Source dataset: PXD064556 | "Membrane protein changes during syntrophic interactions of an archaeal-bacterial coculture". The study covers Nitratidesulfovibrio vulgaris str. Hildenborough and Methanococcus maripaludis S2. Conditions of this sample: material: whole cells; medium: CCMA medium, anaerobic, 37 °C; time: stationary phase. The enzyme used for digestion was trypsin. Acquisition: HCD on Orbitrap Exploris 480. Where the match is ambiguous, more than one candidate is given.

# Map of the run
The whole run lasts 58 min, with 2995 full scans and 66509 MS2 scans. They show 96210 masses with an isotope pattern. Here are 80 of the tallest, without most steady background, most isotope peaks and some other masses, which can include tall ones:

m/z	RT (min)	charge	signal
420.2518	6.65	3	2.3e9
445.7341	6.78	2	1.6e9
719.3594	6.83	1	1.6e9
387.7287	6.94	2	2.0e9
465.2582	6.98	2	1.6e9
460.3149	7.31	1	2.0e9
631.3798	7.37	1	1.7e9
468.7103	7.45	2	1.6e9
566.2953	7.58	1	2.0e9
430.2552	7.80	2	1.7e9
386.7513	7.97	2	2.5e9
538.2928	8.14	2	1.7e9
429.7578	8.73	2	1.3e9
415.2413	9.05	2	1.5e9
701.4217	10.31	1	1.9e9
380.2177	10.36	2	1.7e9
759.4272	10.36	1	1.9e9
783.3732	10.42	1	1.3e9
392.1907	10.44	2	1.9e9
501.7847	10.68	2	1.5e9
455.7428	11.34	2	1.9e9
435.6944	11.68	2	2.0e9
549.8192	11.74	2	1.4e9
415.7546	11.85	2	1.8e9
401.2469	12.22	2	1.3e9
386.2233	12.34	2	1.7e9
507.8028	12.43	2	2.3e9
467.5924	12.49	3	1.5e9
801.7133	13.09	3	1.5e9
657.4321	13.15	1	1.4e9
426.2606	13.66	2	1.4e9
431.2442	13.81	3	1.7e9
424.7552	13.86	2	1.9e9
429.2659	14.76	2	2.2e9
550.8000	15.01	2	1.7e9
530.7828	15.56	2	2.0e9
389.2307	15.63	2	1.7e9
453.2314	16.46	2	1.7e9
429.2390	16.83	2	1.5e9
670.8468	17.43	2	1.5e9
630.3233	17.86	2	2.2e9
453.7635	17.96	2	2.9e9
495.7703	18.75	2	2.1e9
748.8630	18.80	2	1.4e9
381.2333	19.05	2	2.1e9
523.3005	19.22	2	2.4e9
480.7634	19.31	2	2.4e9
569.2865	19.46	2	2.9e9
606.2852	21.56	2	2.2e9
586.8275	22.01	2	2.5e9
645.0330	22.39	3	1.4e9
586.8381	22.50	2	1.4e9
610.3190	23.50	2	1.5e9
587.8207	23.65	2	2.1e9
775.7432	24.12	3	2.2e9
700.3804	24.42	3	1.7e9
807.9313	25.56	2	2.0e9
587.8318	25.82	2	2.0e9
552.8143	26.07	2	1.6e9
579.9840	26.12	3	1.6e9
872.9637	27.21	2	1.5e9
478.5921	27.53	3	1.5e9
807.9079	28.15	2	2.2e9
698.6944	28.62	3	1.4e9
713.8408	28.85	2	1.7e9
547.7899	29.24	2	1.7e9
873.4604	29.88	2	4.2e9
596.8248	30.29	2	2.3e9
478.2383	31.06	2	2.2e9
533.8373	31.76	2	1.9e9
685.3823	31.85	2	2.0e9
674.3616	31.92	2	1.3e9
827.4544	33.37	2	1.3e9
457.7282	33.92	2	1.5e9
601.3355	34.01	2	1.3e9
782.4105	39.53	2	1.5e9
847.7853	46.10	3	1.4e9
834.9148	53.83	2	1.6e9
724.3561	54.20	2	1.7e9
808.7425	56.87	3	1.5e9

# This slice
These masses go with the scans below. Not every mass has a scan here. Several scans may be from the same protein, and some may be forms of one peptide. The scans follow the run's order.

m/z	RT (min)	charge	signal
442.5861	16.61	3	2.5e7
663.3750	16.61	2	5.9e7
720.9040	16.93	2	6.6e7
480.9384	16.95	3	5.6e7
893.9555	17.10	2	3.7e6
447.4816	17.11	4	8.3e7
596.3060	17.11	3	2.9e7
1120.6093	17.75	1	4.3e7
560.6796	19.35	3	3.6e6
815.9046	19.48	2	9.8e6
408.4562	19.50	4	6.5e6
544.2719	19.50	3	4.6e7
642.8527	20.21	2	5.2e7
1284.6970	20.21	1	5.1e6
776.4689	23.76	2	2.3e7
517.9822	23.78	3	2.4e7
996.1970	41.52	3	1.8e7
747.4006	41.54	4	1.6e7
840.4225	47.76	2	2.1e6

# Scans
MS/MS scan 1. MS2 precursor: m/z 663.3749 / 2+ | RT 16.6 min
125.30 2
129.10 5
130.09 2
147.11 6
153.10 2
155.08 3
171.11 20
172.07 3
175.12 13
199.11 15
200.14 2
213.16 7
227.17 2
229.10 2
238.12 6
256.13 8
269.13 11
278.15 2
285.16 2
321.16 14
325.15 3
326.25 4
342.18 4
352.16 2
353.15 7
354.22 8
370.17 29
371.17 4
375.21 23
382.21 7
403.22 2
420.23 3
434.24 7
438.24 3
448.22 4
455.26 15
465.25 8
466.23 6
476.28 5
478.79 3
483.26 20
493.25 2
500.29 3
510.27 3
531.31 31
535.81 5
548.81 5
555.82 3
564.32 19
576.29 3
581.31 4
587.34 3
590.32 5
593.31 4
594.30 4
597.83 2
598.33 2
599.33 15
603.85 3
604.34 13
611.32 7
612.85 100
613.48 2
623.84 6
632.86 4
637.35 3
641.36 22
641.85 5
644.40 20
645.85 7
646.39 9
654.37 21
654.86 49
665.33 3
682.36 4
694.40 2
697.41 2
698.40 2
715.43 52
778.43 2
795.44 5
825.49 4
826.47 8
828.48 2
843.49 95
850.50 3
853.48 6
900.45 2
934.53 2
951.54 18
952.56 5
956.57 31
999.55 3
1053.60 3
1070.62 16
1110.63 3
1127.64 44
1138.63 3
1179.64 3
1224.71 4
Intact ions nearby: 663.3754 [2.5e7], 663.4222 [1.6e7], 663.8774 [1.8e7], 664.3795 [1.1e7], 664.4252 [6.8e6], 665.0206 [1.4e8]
Peptide candidates:
#1 TPGNIQAIRPMK (confidence 99%)
Protein: Cell shape-determining protein MreB (mreB-1, Q72DZ0, Nitratidesulfovibrio vulgaris)
Fragment annotation: y1 = 147.11, y2 = 278.15, y3 = 375.21, y4 = 531.31, y5 = 644.40, y6 = 715.43, y7 = 843.49, y8 = 956.57, y8^2 = 478.79, y9 = 1070.62, y9^2 = 535.81, y10 = 1127.64, y10^2 = 564.32, y11^2 = 612.85, b2 = 199.11, b3 = 256.13, b4 = 370.17, b5 = 483.26, b6 = 611.32, b7 = 682.36, b8 = 795.44, b9 = 951.54, b9^2 = 476.28, b11 = 1179.64, b11^2 = 590.32, y1-H2O = 129.10, y1-NH3 = 130.09, y6-NH3 = 698.40, y7-NH3 = 826.47, y9-NH3 = 1053.60, y10-NH3^2 = 555.82, y11-NH3^2 = 604.34, b3-H2O = 238.12, b4-H2O = 352.16, b4-NH3 = 353.15, b5-H2O = 465.25, b5-NH3 = 466.23, b6-H2O = 593.31, b6-NH3 = 594.30, b7-NH3 = 665.33, b11-H2O^2 = 581.31, a2 = 171.11, a4 = 342.18, a5 = 455.26, prec-H2O^2 = 654.37, prec-NH3^2 = 654.86, int(PG) = 155.08, int(GN) = 172.07, int(PM) = 229.10, int(PGN) = 269.13, int(GNI) = 285.16, int(PGNI) = 382.21, int(PGNIQ) = 510.27

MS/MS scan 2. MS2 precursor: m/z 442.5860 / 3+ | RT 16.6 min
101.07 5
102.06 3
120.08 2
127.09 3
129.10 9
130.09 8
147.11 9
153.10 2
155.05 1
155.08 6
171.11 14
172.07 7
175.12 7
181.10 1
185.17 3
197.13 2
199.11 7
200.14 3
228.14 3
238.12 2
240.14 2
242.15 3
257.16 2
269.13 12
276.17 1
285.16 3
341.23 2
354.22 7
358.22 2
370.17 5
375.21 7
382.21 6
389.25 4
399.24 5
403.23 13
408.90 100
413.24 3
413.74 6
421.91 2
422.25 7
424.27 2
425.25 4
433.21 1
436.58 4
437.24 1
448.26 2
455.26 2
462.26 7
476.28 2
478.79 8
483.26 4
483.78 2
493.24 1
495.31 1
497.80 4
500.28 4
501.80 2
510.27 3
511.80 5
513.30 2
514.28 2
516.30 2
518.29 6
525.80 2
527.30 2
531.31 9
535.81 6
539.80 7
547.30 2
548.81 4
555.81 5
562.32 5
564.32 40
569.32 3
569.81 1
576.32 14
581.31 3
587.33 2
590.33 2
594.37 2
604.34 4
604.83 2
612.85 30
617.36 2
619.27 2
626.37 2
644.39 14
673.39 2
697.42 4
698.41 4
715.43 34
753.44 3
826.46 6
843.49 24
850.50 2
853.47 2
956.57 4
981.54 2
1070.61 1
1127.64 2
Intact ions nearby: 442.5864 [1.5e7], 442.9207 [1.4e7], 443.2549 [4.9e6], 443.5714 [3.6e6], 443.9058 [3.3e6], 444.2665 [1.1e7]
Same neutral mass as scan 1, in a different charge state and at about the same time. Recurring here: that scan's y7, y8, y8^2, y9, y9^2, y10, y10^2 and y11^2.
Peptide candidates:
#1 TPGNIQAIRPMK (confidence 99%)
Protein: Cell shape-determining protein MreB (mreB-1, Q72DZ0, Nitratidesulfovibrio vulgaris)
Fragment annotation: y1 = 147.11, y3 = 375.21, y4 = 531.31, y5 = 644.39, y6 = 715.43, y6^2 = 358.22, y7 = 843.49, y7^2 = 422.25, y8 = 956.57, y8^2 = 478.79, y9 = 1070.61, y9^2 = 535.81, y10 = 1127.64, y10^2 = 564.32, y11^2 = 612.85, y11^3 = 408.90, b2 = 199.11, b4 = 370.17, b5 = 483.26, b9^2 = 476.28, b11^2 = 590.33, y1-H2O = 129.10, y1-NH3 = 130.09, y4-H2O = 513.30, y4-NH3 = 514.28, y6-NH3 = 698.41, y7-NH3 = 826.46, y7-NH3^2 = 413.74, y9-NH3^2 = 527.30, y10-NH3^2 = 555.81, y11-NH3^2 = 604.34, b2-H2O = 181.10, b3-H2O = 238.12, b11-H2O^2 = 581.31, a2 = 171.11, a3 = 228.14, a5 = 455.26, prec-H2O^3 = 436.58, int(PG-CO) = 127.09, int(PG) = 155.08, int(GN) = 172.07, int(IQ) = 242.15, int(PGN) = 269.13, int(GNI) = 285.16, int(AIR) = 341.23, int(PGNI) = 382.21, int(PGNIQ) = 510.27, Imm-Q = 101.07
Likely interfering peptide: LRPGAVLDEEAR [z=3] - y1 = 175.12, b4 = 424.27, b5 = 495.31, b6 = 594.37, y5 = 619.27

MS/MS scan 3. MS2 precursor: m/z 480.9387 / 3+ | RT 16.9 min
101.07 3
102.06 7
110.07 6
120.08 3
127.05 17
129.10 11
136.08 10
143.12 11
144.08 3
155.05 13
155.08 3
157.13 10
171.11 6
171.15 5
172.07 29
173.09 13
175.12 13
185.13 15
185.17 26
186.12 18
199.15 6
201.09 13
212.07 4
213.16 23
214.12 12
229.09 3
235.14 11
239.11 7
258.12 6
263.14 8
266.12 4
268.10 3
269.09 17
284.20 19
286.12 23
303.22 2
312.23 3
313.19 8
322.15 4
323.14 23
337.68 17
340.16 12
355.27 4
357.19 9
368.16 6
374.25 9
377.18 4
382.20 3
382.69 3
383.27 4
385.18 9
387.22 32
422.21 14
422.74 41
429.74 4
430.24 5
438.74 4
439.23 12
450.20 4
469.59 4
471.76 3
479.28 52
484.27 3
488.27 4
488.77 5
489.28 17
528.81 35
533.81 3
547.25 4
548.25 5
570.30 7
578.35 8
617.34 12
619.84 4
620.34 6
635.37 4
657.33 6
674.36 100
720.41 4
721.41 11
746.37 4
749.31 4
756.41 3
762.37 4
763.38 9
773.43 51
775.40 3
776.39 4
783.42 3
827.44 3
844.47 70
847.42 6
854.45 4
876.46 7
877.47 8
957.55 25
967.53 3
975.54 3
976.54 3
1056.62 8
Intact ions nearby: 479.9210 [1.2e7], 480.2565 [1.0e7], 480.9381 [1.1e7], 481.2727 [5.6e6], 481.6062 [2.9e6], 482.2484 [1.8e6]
Peptide candidates:
#1 GNNVVLAVGQDAKR (confidence 99%)
Protein: Cell shape-determining protein MreB (mreB-1, Q72DZ0, Nitratidesulfovibrio vulgaris)
Fragment annotation: y1 = 175.12, y2 = 303.22, y3 = 374.25, y4 = 489.28, y5 = 617.34, y6 = 674.36, y6^2 = 337.68, y7 = 773.43, y7^2 = 387.22, y8 = 844.47, y8^2 = 422.74, y9 = 957.55, y9^2 = 479.28, y10 = 1056.62, y10^2 = 528.81, y11^2 = 578.35, y12^2 = 635.37, b2 = 172.07, b3 = 286.12, b4 = 385.18, y6-NH3 = 657.33, y7-NH3 = 756.41, y8-NH3 = 827.44, b2-NH3 = 155.05, b3-H2O = 268.10, b3-NH3 = 269.09, b4-NH3 = 368.16, a2 = 144.08, a3 = 258.12, a4 = 357.19, int(AV-CO) = 143.12, int(LA-CO) = 157.13, int(AV) = 171.11, int(VV-CO) = 171.15, int(LA) = 185.13, int(VL-CO) = 185.17, int(NV-CO) = 186.12, int(VV) = 199.15, int(VL) = 213.16, int(NV) = 214.12, int(NN) = 229.09, int(VLA) = 284.20, int(VVL) = 312.23, int(NVV) = 313.19, int(VVLA) = 383.27, Imm-Q = 101.07

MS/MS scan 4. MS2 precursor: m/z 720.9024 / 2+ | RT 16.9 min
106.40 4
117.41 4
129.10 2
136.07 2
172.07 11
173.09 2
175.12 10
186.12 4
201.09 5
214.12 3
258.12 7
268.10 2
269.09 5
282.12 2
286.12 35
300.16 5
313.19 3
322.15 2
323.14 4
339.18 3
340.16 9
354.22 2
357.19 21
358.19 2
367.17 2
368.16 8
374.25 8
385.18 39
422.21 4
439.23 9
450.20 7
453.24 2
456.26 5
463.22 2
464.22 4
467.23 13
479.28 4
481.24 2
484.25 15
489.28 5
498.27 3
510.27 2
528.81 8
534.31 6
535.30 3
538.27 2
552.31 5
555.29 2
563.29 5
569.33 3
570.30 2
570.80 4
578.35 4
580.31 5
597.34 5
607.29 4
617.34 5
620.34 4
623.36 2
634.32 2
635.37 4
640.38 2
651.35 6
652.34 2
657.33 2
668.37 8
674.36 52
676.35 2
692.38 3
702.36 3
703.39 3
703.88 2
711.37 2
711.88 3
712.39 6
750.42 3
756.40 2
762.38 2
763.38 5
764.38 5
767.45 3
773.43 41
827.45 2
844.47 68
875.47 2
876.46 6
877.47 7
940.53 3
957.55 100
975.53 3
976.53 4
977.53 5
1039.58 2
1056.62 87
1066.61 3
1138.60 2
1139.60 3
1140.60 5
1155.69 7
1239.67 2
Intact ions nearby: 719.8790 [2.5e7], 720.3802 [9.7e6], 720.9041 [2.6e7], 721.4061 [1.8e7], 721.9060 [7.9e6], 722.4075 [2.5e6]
The same neutral mass as scan 3, at another charge and at about the same time. The peaks in common include that scan's y7, y8, y9, y9^2, y10, y10^2, y11^2 and y12^2.
Peptide candidates:
#1 GNNVVLAVGQDAKR (confidence 99%)
Protein: Cell shape-determining protein MreB (mreB-1, Q72DZ0, Nitratidesulfovibrio vulgaris)
Fragment annotation: y1 = 175.12, y3 = 374.25, y4 = 489.28, y5 = 617.34, y6 = 674.36, y7 = 773.43, y8 = 844.47, y9 = 957.55, y9^2 = 479.28, y10 = 1056.62, y10^2 = 528.81, y11 = 1155.69, y11^2 = 578.35, y12^2 = 635.37, b2 = 172.07, b3 = 286.12, b4 = 385.18, b5 = 484.25, b6 = 597.34, b7 = 668.37, b8 = 767.45, y6-NH3 = 657.33, y7-NH3 = 756.40, y8-NH3 = 827.45, y9-NH3 = 940.53, b3-H2O = 268.10, b3-NH3 = 269.09, b4-H2O = 367.17, b4-NH3 = 368.16, b5-NH3 = 467.23, b6-NH3 = 580.31, b7-NH3 = 651.35, b8-NH3 = 750.42, a3 = 258.12, a4 = 357.19, prec-NH3^2 = 712.39, int(NV-CO) = 186.12, int(NV) = 214.12, int(NVV) = 313.19

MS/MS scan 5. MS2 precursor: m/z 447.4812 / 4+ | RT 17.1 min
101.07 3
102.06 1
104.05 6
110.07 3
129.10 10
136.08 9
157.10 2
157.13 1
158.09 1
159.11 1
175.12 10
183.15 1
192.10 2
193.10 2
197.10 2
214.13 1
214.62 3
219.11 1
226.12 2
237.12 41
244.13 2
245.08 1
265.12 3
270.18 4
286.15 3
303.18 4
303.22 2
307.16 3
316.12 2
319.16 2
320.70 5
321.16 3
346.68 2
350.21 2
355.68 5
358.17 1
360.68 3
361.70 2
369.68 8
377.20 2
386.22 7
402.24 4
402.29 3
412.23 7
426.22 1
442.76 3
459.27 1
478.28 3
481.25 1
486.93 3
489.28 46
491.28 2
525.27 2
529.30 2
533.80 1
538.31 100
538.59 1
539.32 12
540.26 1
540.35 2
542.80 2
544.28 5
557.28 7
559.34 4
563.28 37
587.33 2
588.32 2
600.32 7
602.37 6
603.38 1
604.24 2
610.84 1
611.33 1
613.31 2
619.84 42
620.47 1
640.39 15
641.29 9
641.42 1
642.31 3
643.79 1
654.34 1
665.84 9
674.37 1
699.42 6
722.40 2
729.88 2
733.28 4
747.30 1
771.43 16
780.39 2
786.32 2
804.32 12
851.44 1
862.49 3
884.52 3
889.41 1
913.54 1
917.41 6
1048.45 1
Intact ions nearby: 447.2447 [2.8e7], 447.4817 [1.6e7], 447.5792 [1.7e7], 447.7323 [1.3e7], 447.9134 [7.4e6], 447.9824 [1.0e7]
Peptide candidates:
#1 VGGDKMDEAIMTHVKR (confidence 99%)
Protein: Cell shape-determining protein MreB (mreB-1, Q72DZ0, Nitratidesulfovibrio vulgaris)
Fragment annotation: y1 = 175.12, y2 = 303.22, y4^2 = 270.18, y5 = 640.39, y5^2 = 320.70, y6 = 771.43, y6^2 = 386.22, y7 = 884.52, y7^2 = 442.76, y8^2 = 478.28, y9^2 = 542.80, y10^2 = 600.32, y11^2 = 665.84, y12^2 = 729.88, y12^3 = 486.93, y13^3 = 525.27, y14^3 = 544.28, y15^3 = 563.28, b2 = 157.10, y1-NH3 = 158.09, y9-H2O^2 = 533.80, a2 = 129.10, int(DEA) = 316.12, int(GGDK) = 358.17, Imm-E = 102.06, Imm-M = 104.05, Imm-H = 110.07
Likely interfering peptide: TYGRYPISVQR [z=3] - b2 = 265.12, y2 = 303.18, y3 = 402.24, y4 = 489.28, y5 = 602.37, y6 = 699.42, b7 = 851.44

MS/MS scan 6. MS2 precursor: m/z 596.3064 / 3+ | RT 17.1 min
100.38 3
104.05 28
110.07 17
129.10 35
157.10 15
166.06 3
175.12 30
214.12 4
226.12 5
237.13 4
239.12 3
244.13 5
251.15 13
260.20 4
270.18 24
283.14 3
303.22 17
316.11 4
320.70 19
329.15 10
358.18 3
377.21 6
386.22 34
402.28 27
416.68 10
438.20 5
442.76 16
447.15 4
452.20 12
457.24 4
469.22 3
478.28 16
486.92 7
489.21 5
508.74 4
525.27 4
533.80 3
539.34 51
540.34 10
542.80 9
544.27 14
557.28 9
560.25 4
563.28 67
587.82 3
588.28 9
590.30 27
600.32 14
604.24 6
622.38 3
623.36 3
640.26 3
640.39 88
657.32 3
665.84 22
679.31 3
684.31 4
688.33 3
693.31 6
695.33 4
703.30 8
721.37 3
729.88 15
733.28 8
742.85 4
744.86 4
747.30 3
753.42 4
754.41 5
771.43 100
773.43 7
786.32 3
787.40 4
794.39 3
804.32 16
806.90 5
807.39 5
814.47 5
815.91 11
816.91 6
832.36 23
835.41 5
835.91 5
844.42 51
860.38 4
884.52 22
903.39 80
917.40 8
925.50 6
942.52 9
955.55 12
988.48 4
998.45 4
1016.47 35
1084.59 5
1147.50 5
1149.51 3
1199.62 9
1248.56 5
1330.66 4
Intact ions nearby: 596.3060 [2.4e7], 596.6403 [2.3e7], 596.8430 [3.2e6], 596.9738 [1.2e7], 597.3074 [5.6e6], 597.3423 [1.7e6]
The same neutral mass as scan 5, in a different charge state and at about the same time. Recurring here: that scan's y8^2, y9^2, y10^2, y11^2, y12^2, y13^3, y14^3 and y15^3.
Peptide candidates:
#1 VGGDKMDEAIMTHVKR (confidence 99%)
Protein: Cell shape-determining protein MreB (mreB-1, Q72DZ0, Nitratidesulfovibrio vulgaris)
Fragment annotation: y1 = 175.12, y2 = 303.22, y3 = 402.28, y4 = 539.34, y4^2 = 270.18, y5 = 640.39, y5^2 = 320.70, y6 = 771.43, y6^2 = 386.22, y7 = 884.52, y7^2 = 442.76, y8 = 955.55, y8^2 = 478.28, y9 = 1084.59, y9^2 = 542.80, y10 = 1199.62, y10^2 = 600.32, y11 = 1330.66, y11^2 = 665.84, y12^2 = 729.88, y13^2 = 787.40, y13^3 = 525.27, y14^2 = 815.91, y14^3 = 544.27, y15^2 = 844.42, y15^3 = 563.28, b2 = 157.10, b3 = 214.12, b4 = 329.15, b5 = 457.24, b6 = 588.28, b8 = 832.36, b8^2 = 416.68, b9 = 903.39, b9^2 = 452.20, b10 = 1016.47, b10^2 = 508.74, b11 = 1147.50, b12 = 1248.56, b13^2 = 693.31, b14^2 = 742.85, b15^2 = 806.90, y5-H2O = 622.38, y5-NH3 = 623.36, y6-H2O = 753.42, y6-NH3 = 754.41, y6-H2O^2 = 377.21, y9-H2O^2 = 533.80, y11-NH3^2 = 657.32, y12-NH3^2 = 721.37, y14-NH3^2 = 807.39, y15-H2O^2 = 835.41, y15-NH3^2 = 835.91, b10-H2O = 998.45, b13-H2O^2 = 684.31, a2 = 129.10, a10 = 988.48, prec-H2O^3 = 590.30, int(HV) = 237.13, int(TH) = 239.12, int(DK) = 244.13, int(GGDK) = 358.18, int(MDEA) = 447.15, Imm-M = 104.05, Imm-H = 110.07

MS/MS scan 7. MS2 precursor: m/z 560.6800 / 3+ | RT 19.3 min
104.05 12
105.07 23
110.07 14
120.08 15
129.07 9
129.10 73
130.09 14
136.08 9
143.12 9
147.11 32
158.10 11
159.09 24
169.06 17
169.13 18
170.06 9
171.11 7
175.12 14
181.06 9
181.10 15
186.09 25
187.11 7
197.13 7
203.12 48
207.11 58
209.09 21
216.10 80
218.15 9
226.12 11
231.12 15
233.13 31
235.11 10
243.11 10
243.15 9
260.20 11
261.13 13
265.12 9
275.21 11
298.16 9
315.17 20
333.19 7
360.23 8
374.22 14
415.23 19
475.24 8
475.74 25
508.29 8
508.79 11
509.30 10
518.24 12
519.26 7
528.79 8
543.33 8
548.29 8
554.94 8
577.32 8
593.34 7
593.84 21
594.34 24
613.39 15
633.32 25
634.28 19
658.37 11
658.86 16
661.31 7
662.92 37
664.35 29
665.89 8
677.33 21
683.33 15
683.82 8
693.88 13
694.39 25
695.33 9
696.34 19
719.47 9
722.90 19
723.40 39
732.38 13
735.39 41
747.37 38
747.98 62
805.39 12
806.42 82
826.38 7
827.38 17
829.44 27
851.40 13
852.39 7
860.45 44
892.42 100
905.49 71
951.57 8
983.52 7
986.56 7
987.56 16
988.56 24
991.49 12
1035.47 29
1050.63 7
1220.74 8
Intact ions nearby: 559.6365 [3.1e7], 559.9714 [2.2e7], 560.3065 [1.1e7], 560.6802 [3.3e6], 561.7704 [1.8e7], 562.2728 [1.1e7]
Peptide candidates:
#1 GQGIVLREPSVVAVKK (confidence 90%)
Protein: Cell shape-determining protein MreB (mreB-1, Q72DZ0, Nitratidesulfovibrio vulgaris)
Fragment annotation: y1 = 147.11, y2 = 275.21, y11^2 = 613.39, y12^2 = 662.92, y13^2 = 719.47, y14^2 = 747.98, b2 = 186.09, b3 = 243.11, y1-H2O = 129.10, y1-NH3 = 130.09, b2-NH3 = 169.06

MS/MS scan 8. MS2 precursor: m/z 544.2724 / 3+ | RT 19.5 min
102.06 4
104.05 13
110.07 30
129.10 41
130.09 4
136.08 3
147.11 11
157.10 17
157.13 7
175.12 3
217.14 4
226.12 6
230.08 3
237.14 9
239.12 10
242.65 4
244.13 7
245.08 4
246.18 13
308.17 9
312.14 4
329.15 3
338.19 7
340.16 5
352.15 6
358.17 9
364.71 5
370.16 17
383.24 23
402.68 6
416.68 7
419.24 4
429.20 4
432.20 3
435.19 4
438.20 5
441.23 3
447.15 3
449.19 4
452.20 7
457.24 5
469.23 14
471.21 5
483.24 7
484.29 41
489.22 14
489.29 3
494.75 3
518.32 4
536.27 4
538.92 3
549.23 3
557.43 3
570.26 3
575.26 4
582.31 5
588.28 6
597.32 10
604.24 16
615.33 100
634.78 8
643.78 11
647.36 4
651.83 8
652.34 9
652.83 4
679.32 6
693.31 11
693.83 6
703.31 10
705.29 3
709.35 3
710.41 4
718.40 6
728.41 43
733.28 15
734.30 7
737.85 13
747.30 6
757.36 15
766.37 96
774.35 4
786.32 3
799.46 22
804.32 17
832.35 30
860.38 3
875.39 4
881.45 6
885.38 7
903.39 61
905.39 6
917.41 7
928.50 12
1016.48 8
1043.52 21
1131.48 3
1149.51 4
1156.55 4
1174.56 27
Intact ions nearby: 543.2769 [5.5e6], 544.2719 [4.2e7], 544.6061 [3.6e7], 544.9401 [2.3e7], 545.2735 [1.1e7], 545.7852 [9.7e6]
Relative to scan 5, this peptide measures about 156.10 Da lighter. Shared peaks include scan 5's b2. Shifted by that mass, divided by the ion's charge: scan 5's y2 to 147.11 (y1 here), y5 to 484.29 (y4 here), y5^2 to 242.65 (y4^2 here), y6 to 615.33 (y5 here), y6^2 to 308.17 (y5^2 here).
Peptide candidates:
#1 VGGDKMDEAIMTHVK (confidence 99%)
Protein: Cell shape-determining protein MreB (mreB-1, Q72DZ0, Nitratidesulfovibrio vulgaris)
Fragment annotation: y1 = 147.11, y2 = 246.18, y3 = 383.24, y4 = 484.29, y4^2 = 242.65, y5 = 615.33, y5^2 = 308.17, y6 = 728.41, y6^2 = 364.71, y7 = 799.46, y8 = 928.50, y9 = 1043.52, y10 = 1174.56, y11^2 = 651.83, y12^2 = 709.35, y13^2 = 737.85, y14^2 = 766.37, b2 = 157.10, b4 = 329.15, b5 = 457.24, b6 = 588.28, b7 = 703.31, b8 = 832.35, b8^2 = 416.68, b9 = 903.39, b9^2 = 452.20, b10 = 1016.48, b13^2 = 693.31, y1-NH3 = 130.09, y5-H2O = 597.32, y6-H2O = 710.41, y10-H2O = 1156.55, y14-H2O^2 = 757.36, b9-H2O = 885.38, a2 = 129.10, a9 = 875.39, int(GGD) = 230.08, int(HV) = 237.14, int(TH) = 239.12, int(DK) = 244.13, int(THV) = 338.19, int(MTH-H2O) = 352.15, int(GGDK) = 358.17, int(MTH) = 370.16, int(DEAI) = 429.20, int(MTHV) = 469.23, int(IMTH) = 483.24, Imm-E = 102.06, Imm-M = 104.05, Imm-H = 110.07, y11^2+i = 652.34

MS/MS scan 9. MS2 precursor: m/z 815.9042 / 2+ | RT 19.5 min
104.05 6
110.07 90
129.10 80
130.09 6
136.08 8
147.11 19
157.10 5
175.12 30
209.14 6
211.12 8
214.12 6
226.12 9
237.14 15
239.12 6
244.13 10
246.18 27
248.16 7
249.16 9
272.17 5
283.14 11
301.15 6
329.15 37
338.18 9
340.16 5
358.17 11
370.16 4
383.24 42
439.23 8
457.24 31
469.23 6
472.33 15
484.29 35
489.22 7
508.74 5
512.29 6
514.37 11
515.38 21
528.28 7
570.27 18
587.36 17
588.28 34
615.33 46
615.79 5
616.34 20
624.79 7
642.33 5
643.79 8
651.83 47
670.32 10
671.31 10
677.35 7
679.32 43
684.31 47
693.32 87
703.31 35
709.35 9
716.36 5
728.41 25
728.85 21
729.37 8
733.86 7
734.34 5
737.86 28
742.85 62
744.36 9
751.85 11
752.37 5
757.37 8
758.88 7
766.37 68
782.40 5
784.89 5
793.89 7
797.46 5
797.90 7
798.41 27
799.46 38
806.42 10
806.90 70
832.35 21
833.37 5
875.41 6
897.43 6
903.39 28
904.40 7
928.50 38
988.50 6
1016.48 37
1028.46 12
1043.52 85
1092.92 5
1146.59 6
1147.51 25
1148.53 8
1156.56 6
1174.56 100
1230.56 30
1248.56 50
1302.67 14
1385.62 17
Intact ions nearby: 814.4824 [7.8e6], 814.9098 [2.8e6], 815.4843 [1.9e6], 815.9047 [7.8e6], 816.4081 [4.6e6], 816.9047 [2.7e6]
Same neutral mass as scan 8, at another charge and at about the same time. The peaks in common include that scan's y7, y8, y9, y10, y11^2, y12^2, y13^2 and y14^2.
Peptide candidates:
#1 VGGDKMDEAIMTHVK (confidence 99%)
Protein: Cell shape-determining protein MreB (mreB-1, Q72DZ0, Nitratidesulfovibrio vulgaris)
Fragment annotation: y1 = 147.11, y2 = 246.18, y3 = 383.24, y4 = 484.29, y5 = 615.33, y6 = 728.41, y7 = 799.46, y8 = 928.50, y9 = 1043.52, y10 = 1174.56, y11 = 1302.67, y11^2 = 651.83, y12^2 = 709.35, y13^2 = 737.86, y14^2 = 766.37, b2 = 157.10, b3 = 214.12, b4 = 329.15, b5 = 457.24, b6 = 588.28, b7 = 703.31, b8 = 832.35, b9 = 903.39, b10 = 1016.48, b10^2 = 508.74, b11 = 1147.51, b12 = 1248.56, b12^2 = 624.79, b13 = 1385.62, b13^2 = 693.32, b14^2 = 742.85, y1-NH3 = 130.09, y10-H2O = 1156.56, y13-H2O^2 = 728.85, y14-H2O^2 = 757.37, b5-H2O = 439.23, b6-H2O = 570.27, b12-H2O = 1230.56, b12-H2O^2 = 615.79, b13-H2O^2 = 684.31, b14-NH3^2 = 734.34, a2 = 129.10, a4 = 301.15, prec-H2O^2 = 806.90, int(HV-CO) = 209.14, int(TH-CO) = 211.12, int(HV) = 237.14, int(TH) = 239.12, int(DK) = 244.13, int(THV) = 338.18, int(GGDK) = 358.17, int(MTH) = 370.16, Imm-M = 104.05, Imm-H = 110.07

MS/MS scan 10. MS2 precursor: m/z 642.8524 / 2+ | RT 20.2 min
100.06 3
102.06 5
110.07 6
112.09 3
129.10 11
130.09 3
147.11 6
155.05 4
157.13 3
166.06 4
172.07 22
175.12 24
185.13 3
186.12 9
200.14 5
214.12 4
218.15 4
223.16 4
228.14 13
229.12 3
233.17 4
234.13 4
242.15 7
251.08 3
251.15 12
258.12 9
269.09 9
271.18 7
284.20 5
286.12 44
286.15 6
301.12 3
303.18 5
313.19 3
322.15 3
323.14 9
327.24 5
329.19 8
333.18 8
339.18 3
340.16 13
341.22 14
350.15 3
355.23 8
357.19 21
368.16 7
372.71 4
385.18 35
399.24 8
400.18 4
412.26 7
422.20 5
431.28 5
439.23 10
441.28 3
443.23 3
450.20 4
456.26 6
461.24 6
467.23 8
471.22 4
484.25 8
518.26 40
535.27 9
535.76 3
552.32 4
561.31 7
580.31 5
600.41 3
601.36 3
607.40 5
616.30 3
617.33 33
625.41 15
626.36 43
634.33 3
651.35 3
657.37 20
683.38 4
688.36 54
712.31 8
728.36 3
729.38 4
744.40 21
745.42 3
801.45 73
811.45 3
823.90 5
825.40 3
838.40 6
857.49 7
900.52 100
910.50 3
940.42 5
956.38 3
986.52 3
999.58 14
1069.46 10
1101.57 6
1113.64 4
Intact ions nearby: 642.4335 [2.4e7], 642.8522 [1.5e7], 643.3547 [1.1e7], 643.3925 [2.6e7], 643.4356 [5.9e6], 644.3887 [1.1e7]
Against scan 4, this peptide measures about 156.10 Da lighter. The peaks in common include that scan's b2, b3, b4 and b5. Shifted by that mass: scan 4's y3 to 218.15 (y2 here), y4 to 333.18 (y3 here), y5 to 461.24 (y4 here), y6 to 518.26 (y5 here), y7 to 617.33 (y6 here).
Peptide candidates:
#1 GNNVVLAVGQDAK (confidence 99%)
Protein: Cell shape-determining protein MreB (mreB-1, Q72DZ0, Nitratidesulfovibrio vulgaris)
Fragment annotation: y1 = 147.11, y2 = 218.15, y3 = 333.18, y4 = 461.24, y5 = 518.26, y6 = 617.33, y7 = 688.36, y8 = 801.45, y9 = 900.52, y10 = 999.58, y11 = 1113.64, b2 = 172.07, b3 = 286.12, b4 = 385.18, b5 = 484.25, y1-H2O = 129.10, y1-NH3 = 130.09, y2-H2O = 200.14, y4-H2O = 443.23, b2-NH3 = 155.05, b3-NH3 = 269.09, b4-NH3 = 368.16, b5-NH3 = 467.23, b6-NH3 = 580.31, b7-NH3 = 651.35, a3 = 258.12, a4 = 357.19, a5 = 456.26, int(LA-CO) = 157.13, int(LA) = 185.13, int(NV-CO) = 186.12, int(NV) = 214.12, int(AVG) = 228.14, int(VLA) = 284.20, int(GQD) = 301.12, int(NVV) = 313.19, int(LAVG) = 341.22, int(VGQD) = 400.18
Likely interfering peptide: LHSMGADIDELSPEQRK [z=3] - b2 = 251.15, y3 = 431.28, y5 = 657.37, b7 = 712.31, y6 = 744.40, b8 = 825.40, y7 = 857.49, b9 = 940.42, b10 = 1069.46

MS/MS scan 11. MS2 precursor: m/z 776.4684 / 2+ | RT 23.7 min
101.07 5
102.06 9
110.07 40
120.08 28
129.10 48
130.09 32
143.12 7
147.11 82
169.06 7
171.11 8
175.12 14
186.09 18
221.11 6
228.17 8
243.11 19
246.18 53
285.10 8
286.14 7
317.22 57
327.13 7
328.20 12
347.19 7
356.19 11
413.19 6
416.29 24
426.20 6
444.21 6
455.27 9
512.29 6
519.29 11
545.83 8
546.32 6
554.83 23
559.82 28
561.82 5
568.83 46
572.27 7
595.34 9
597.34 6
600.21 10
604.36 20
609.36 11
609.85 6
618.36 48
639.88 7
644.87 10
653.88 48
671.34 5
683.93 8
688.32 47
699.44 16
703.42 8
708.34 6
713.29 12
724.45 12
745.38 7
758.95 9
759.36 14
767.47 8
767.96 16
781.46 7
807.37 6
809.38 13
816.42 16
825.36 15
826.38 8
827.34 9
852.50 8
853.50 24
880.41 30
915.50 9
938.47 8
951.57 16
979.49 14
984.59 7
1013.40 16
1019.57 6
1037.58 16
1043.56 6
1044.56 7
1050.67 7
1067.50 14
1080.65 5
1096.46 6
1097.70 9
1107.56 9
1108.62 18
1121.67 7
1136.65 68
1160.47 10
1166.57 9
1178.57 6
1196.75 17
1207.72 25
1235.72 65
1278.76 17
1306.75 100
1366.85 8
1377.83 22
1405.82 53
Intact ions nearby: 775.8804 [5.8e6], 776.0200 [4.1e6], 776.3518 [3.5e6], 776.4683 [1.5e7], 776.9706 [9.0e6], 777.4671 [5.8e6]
Against scan 7, this peptide measures about 128.10 Da lighter. Shared peaks include that scan's b2, b3 and y1. Shifted by that mass, divided by the ion's charge: that scan's y14^2 to 683.93 (y13^2 here).
Peptide candidates:
#1 GQGIVLREPSVVAVK (confidence 99%)
Protein: Cell shape-determining protein MreB (mreB-1, Q72DZ0, Nitratidesulfovibrio vulgaris)
Fragment annotation: y1 = 147.11, y2 = 246.18, y3 = 317.22, y4 = 416.29, y7 = 699.44, y9 = 984.59, y11 = 1196.75, y13 = 1366.85, y13^2 = 683.93, b2 = 186.09, b3 = 243.11, b4 = 356.19, b5 = 455.27, b7 = 724.45, b8 = 853.50, b10 = 1037.58, b10^2 = 519.29, b11 = 1136.65, b11^2 = 568.83, b12 = 1235.72, b12^2 = 618.36, b13 = 1306.75, b13^2 = 653.88, b14 = 1405.82, b14^2 = 703.42, y1-H2O = 129.10, y1-NH3 = 130.09, y2-H2O = 228.17, y10-NH3 = 1080.65, b2-NH3 = 169.06, b10-H2O = 1019.57, b11-H2O^2 = 559.82, b12-H2O^2 = 609.36, b12-NH3^2 = 609.85, b13-H2O^2 = 644.87, a4 = 328.20, a12 = 1207.72, a13 = 1278.76, a14 = 1377.83, prec-H2O^2 = 767.47, prec-NH3^2 = 767.96, int(GI-CO) = 143.12, int(GI) = 171.11, Imm-Q = 101.07, Imm-E = 102.06
Likely interfering peptide: ADVSAQVATAM(+15.99)DSLR [z=2] - y1 = 175.12, b5 = 444.21, b6 = 572.27, b7 = 671.34, y6 = 708.34, y7 = 809.38, y9 = 979.49, y10 = 1107.56

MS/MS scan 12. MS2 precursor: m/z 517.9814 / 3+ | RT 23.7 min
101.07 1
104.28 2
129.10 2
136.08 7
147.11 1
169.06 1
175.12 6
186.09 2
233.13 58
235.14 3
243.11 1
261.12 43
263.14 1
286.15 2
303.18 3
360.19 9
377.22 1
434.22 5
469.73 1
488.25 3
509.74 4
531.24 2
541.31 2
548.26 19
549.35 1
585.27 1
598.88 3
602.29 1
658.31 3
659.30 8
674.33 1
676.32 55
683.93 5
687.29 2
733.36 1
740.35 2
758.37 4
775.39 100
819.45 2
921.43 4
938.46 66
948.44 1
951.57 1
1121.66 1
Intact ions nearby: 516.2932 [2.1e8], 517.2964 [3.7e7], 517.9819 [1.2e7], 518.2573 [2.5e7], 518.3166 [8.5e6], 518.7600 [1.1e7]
The same neutral mass as scan 11, in a different charge state and at about the same time. Shared peaks include scan 11's b2, b3, y1 and y13^2.
Peptide candidates:
#1 GQGIVLREPSVVAVK (confidence 90%)
Protein: Cell shape-determining protein MreB (mreB-1, Q72DZ0, Nitratidesulfovibrio vulgaris)
Fragment annotation: y1 = 147.11, y11^2 = 598.88, y13^2 = 683.93, b2 = 186.09, b3 = 243.11, y1-H2O = 129.10, b2-NH3 = 169.06, Imm-Q = 101.07

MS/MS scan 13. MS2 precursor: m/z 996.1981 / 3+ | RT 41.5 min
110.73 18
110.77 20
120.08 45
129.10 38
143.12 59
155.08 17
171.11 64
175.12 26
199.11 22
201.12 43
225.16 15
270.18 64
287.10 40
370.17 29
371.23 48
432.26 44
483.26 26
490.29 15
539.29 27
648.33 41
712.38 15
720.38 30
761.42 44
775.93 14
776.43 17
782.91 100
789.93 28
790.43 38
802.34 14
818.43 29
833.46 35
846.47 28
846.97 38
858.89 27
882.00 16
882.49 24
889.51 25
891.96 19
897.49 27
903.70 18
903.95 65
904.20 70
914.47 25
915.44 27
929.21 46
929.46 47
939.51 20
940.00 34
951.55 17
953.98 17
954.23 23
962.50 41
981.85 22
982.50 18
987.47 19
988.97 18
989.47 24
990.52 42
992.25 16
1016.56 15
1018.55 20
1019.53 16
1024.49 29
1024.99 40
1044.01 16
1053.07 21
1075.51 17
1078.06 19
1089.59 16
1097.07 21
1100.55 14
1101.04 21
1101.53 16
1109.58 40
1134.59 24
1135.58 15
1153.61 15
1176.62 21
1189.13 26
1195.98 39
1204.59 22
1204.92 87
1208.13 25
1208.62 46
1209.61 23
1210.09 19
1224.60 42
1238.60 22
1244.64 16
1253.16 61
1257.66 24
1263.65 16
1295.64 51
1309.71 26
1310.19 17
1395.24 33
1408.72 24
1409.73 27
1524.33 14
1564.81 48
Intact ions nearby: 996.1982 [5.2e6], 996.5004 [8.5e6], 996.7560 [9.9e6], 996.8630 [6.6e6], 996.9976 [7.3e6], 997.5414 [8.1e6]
Against scan 2, this peptide measures about 1660.84 Da heavier. The peaks in common include that scan's b2, b4 and b5.
Peptide candidates:
#1 TPGNIQAIRPMKDGVIADFEITEAMLR (confidence 99%)
Protein: Cell shape-determining protein MreB (mreB-1, Q72DZ0, Nitratidesulfovibrio vulgaris)
Fragment annotation: y1 = 175.12, y4 = 490.29, y6 = 720.38, y7 = 833.46, y8 = 962.50, y9 = 1109.58, y10 = 1224.60, y11 = 1295.64, y12 = 1408.72, y14 = 1564.81, y14^2 = 782.91, b2 = 199.11, b4 = 370.17, b5 = 483.26, b9 = 951.55, b15^2 = 789.93, b16^2 = 846.47, b17^2 = 882.00, b18^2 = 939.51, a2 = 171.11, prec-NH3^3 = 990.52, int(GVI) = 270.18, Imm-F = 120.08, b15^2+i = 790.43, b16^2+i = 846.97, b17^2+i = 882.49, b18^2+i = 940.00, y12+i = 1409.73

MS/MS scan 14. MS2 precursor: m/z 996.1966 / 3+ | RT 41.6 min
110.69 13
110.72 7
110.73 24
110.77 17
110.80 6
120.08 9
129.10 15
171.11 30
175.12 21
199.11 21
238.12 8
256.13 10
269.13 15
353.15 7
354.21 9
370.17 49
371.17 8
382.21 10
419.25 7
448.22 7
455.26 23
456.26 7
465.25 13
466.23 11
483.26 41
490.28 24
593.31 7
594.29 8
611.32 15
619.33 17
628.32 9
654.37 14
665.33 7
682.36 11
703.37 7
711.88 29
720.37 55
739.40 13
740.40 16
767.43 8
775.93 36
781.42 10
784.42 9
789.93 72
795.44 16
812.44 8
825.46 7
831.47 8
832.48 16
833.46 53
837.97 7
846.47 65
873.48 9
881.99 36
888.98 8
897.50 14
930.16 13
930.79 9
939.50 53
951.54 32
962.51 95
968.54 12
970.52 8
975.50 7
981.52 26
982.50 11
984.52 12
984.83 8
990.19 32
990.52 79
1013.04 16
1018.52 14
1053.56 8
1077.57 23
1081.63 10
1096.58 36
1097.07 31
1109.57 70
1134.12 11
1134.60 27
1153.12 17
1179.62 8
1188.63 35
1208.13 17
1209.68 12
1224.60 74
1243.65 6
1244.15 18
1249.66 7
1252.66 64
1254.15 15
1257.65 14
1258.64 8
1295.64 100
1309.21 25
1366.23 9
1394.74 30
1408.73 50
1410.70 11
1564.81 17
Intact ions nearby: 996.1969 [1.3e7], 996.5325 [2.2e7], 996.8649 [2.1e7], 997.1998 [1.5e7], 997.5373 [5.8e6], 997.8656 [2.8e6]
Same precursor as scan 13 and at about the same time. Shared peaks include that scan's y6, y7, y8, y9, y10, y11, y12 and y14.
Peptide candidates:
#1 TPGNIQAIRPMKDGVIADFEITEAMLR (confidence 99%)
Protein: Cell shape-determining protein MreB (mreB-1, Q72DZ0, Nitratidesulfovibrio vulgaris)
Fragment annotation: y1 = 175.12, y3 = 419.25, y4 = 490.28, y5 = 619.33, y6 = 720.37, y7 = 833.46, y8 = 962.51, y9 = 1109.57, y10 = 1224.60, y11 = 1295.64, y12 = 1408.73, y14 = 1564.81, y18^2 = 1018.52, y20^2 = 1153.12, y21^2 = 1188.63, y22^2 = 1252.66, y23^2 = 1309.21, y24^2 = 1366.23, y25^2 = 1394.74, y25^3 = 930.16, b2 = 199.11, b3 = 256.13, b4 = 370.17, b5 = 483.26, b6 = 611.32, b7 = 682.36, b8 = 795.44, b9 = 951.54, b12^2 = 654.37, b13^2 = 711.88, b14^2 = 740.40, b15^2 = 789.93, b16^2 = 846.47, b17^2 = 881.99, b18^2 = 939.50, b19^2 = 1013.04, b20^2 = 1077.57, y22-H2O^2 = 1243.65, y22-NH3^2 = 1244.15, b3-H2O = 238.12, b4-NH3 = 353.15, b5-H2O = 465.25, b5-NH3 = 466.23, b6-H2O = 593.31, b6-NH3 = 594.29, b7-NH3 = 665.33, b13-NH3^2 = 703.37, b15-NH3^2 = 781.42, b17-NH3^2 = 873.48, a2 = 171.11, a5 = 455.26, prec-H2O^3 = 990.19, prec-NH3^3 = 990.52, int(PGN) = 269.13, int(PGNI) = 382.21, int(PMKDGV) = 628.32, Imm-F = 120.08

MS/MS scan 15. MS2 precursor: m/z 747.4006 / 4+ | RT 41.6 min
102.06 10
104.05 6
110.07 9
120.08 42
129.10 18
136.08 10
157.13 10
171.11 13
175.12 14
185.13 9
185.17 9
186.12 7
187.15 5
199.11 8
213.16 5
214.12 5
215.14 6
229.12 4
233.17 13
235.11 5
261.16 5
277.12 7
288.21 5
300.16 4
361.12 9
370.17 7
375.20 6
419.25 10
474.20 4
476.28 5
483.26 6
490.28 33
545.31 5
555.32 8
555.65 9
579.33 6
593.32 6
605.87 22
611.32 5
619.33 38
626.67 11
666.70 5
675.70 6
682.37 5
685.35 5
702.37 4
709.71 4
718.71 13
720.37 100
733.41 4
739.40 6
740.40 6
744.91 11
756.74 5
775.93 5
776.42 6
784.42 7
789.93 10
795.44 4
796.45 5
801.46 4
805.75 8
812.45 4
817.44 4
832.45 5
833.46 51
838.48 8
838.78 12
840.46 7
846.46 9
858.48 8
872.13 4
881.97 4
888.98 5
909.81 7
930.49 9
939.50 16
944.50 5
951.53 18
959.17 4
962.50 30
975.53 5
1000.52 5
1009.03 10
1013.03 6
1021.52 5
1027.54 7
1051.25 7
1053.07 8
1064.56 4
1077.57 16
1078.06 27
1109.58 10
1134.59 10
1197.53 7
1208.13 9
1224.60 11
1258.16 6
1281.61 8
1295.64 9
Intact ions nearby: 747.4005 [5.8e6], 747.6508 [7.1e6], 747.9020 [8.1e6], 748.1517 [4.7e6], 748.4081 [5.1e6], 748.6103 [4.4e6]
Same neutral mass as scan 13, in a different charge state and at about the same time. Recurring here: scan 13's y1, y4, y6, y7, y8, y9, y10 and y11.
Peptide candidates:
#1 TPGNIQAIRPMKDGVIADFEITEAMLR (confidence 99%)
Protein: Cell shape-determining protein MreB (mreB-1, Q72DZ0, Nitratidesulfovibrio vulgaris)
Fragment annotation: y1 = 175.12, y2 = 288.21, y3 = 419.25, y4 = 490.28, y5 = 619.33, y6 = 720.37, y7 = 833.46, y8 = 962.50, y9 = 1109.58, y10 = 1224.60, y11 = 1295.64, b2 = 199.11, b4 = 370.17, b5 = 483.26, b6 = 611.32, b7 = 682.37, b8 = 795.44, b9 = 951.53, b9^2 = 476.28, b14^2 = 740.40, b15^2 = 789.93, b17^2 = 881.97, b18^2 = 939.50, b18^3 = 626.67, b19^2 = 1013.03, b19^3 = 675.70, b20^2 = 1077.57, b20^3 = 718.71, y6-H2O = 702.37, y8-H2O = 944.50, b18-H2O^2 = 930.49, a2 = 171.11, int(AI-CO) = 157.13, int(AI) = 185.13, int(VI-CO) = 185.17, int(IT-CO) = 187.15, int(VI) = 213.16, int(IT) = 215.14, int(FE) = 277.12, int(IAD) = 300.16, Imm-E = 102.06, Imm-M = 104.05, Imm-F = 120.08, b20^2+i = 1078.06

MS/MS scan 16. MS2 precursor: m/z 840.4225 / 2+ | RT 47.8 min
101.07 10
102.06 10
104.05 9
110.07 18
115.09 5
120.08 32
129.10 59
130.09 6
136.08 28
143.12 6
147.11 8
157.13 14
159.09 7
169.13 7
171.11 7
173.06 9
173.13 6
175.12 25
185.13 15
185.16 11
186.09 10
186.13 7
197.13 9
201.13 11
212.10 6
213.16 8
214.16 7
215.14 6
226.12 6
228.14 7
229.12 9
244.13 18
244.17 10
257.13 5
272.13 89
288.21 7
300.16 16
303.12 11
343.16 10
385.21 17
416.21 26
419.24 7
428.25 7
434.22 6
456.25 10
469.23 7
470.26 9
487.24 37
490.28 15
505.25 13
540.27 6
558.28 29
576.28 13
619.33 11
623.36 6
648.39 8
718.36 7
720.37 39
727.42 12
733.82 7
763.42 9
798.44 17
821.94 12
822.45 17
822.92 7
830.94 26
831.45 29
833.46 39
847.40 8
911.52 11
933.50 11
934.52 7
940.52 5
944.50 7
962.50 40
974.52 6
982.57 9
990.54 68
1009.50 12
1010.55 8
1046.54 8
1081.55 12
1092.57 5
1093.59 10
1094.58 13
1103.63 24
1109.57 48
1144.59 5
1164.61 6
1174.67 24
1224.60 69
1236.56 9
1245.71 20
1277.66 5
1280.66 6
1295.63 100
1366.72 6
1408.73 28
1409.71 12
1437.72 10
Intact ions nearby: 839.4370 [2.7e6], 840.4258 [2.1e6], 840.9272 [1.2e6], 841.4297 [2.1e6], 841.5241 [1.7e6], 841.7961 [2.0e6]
Compared with scan 14, the neutral mass is about 1306.74 Da lighter. The peaks in common include that scan's y5, y6, y7, y8, y9, y10, y11 and y12.
Peptide candidates:
#1 DGVIADFEITEAMLR (confidence 99%)
Protein: Cell shape-determining protein MreB (mreB-1, Q72DZ0, Nitratidesulfovibrio vulgaris)
Fragment annotation: y1 = 175.12, y2 = 288.21, y3 = 419.24, y4 = 490.28, y5 = 619.33, y6 = 720.37, y7 = 833.46, y8 = 962.50, y9 = 1109.57, y10 = 1224.60, y11 = 1295.63, y12 = 1408.73, b2 = 173.06, b3 = 272.13, b4 = 385.21, b5 = 456.25, y8-H2O = 944.50, a3 = 244.13, a5 = 428.25, int(IAD) = 300.16, Imm-E = 102.06, Imm-M = 104.05, Imm-F = 120.08

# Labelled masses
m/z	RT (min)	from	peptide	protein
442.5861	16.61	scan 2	TPGNIQAIRPMK	mreB-1
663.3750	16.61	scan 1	TPGNIQAIRPMK	mreB-1
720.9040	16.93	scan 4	GNNVVLAVGQDAKR	mreB-1
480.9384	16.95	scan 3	GNNVVLAVGQDAKR	mreB-1
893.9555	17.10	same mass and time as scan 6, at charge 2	VGGDKMDEAIMTHVKR	mreB-1
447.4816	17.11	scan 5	VGGDKMDEAIMTHVKR	mreB-1
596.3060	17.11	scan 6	VGGDKMDEAIMTHVKR	mreB-1
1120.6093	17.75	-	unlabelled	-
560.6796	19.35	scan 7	GQGIVLREPSVVAVKK	mreB-1
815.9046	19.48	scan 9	VGGDKMDEAIMTHVK	mreB-1
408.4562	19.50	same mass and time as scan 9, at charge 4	VGGDKMDEAIMTHVK	mreB-1
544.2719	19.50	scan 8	VGGDKMDEAIMTHVK	mreB-1
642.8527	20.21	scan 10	GNNVVLAVGQDAK	mreB-1
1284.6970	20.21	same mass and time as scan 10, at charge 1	GNNVVLAVGQDAK	mreB-1
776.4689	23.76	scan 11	GQGIVLREPSVVAVK	mreB-1
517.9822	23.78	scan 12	GQGIVLREPSVVAVK	mreB-1
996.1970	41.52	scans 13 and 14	TPGNIQAIRPMKDGVIADFEITEAMLR	mreB-1
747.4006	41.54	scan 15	TPGNIQAIRPMKDGVIADFEITEAMLR	mreB-1
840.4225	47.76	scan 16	DGVIADFEITEAMLR	mreB-1

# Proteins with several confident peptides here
- Scans 1, 2, 3, 4, 5, 6, 7, 8, 9, 10, 11, 12, 13, 14, 15 and 16: 9 peptides of Cell shape-determining protein MreB (mreB-1, Q72DZ0, Nitratidesulfovibrio vulgaris). These scans cover residues 31-46, 50-63, 68-94 and 190-205 of its 346 residues.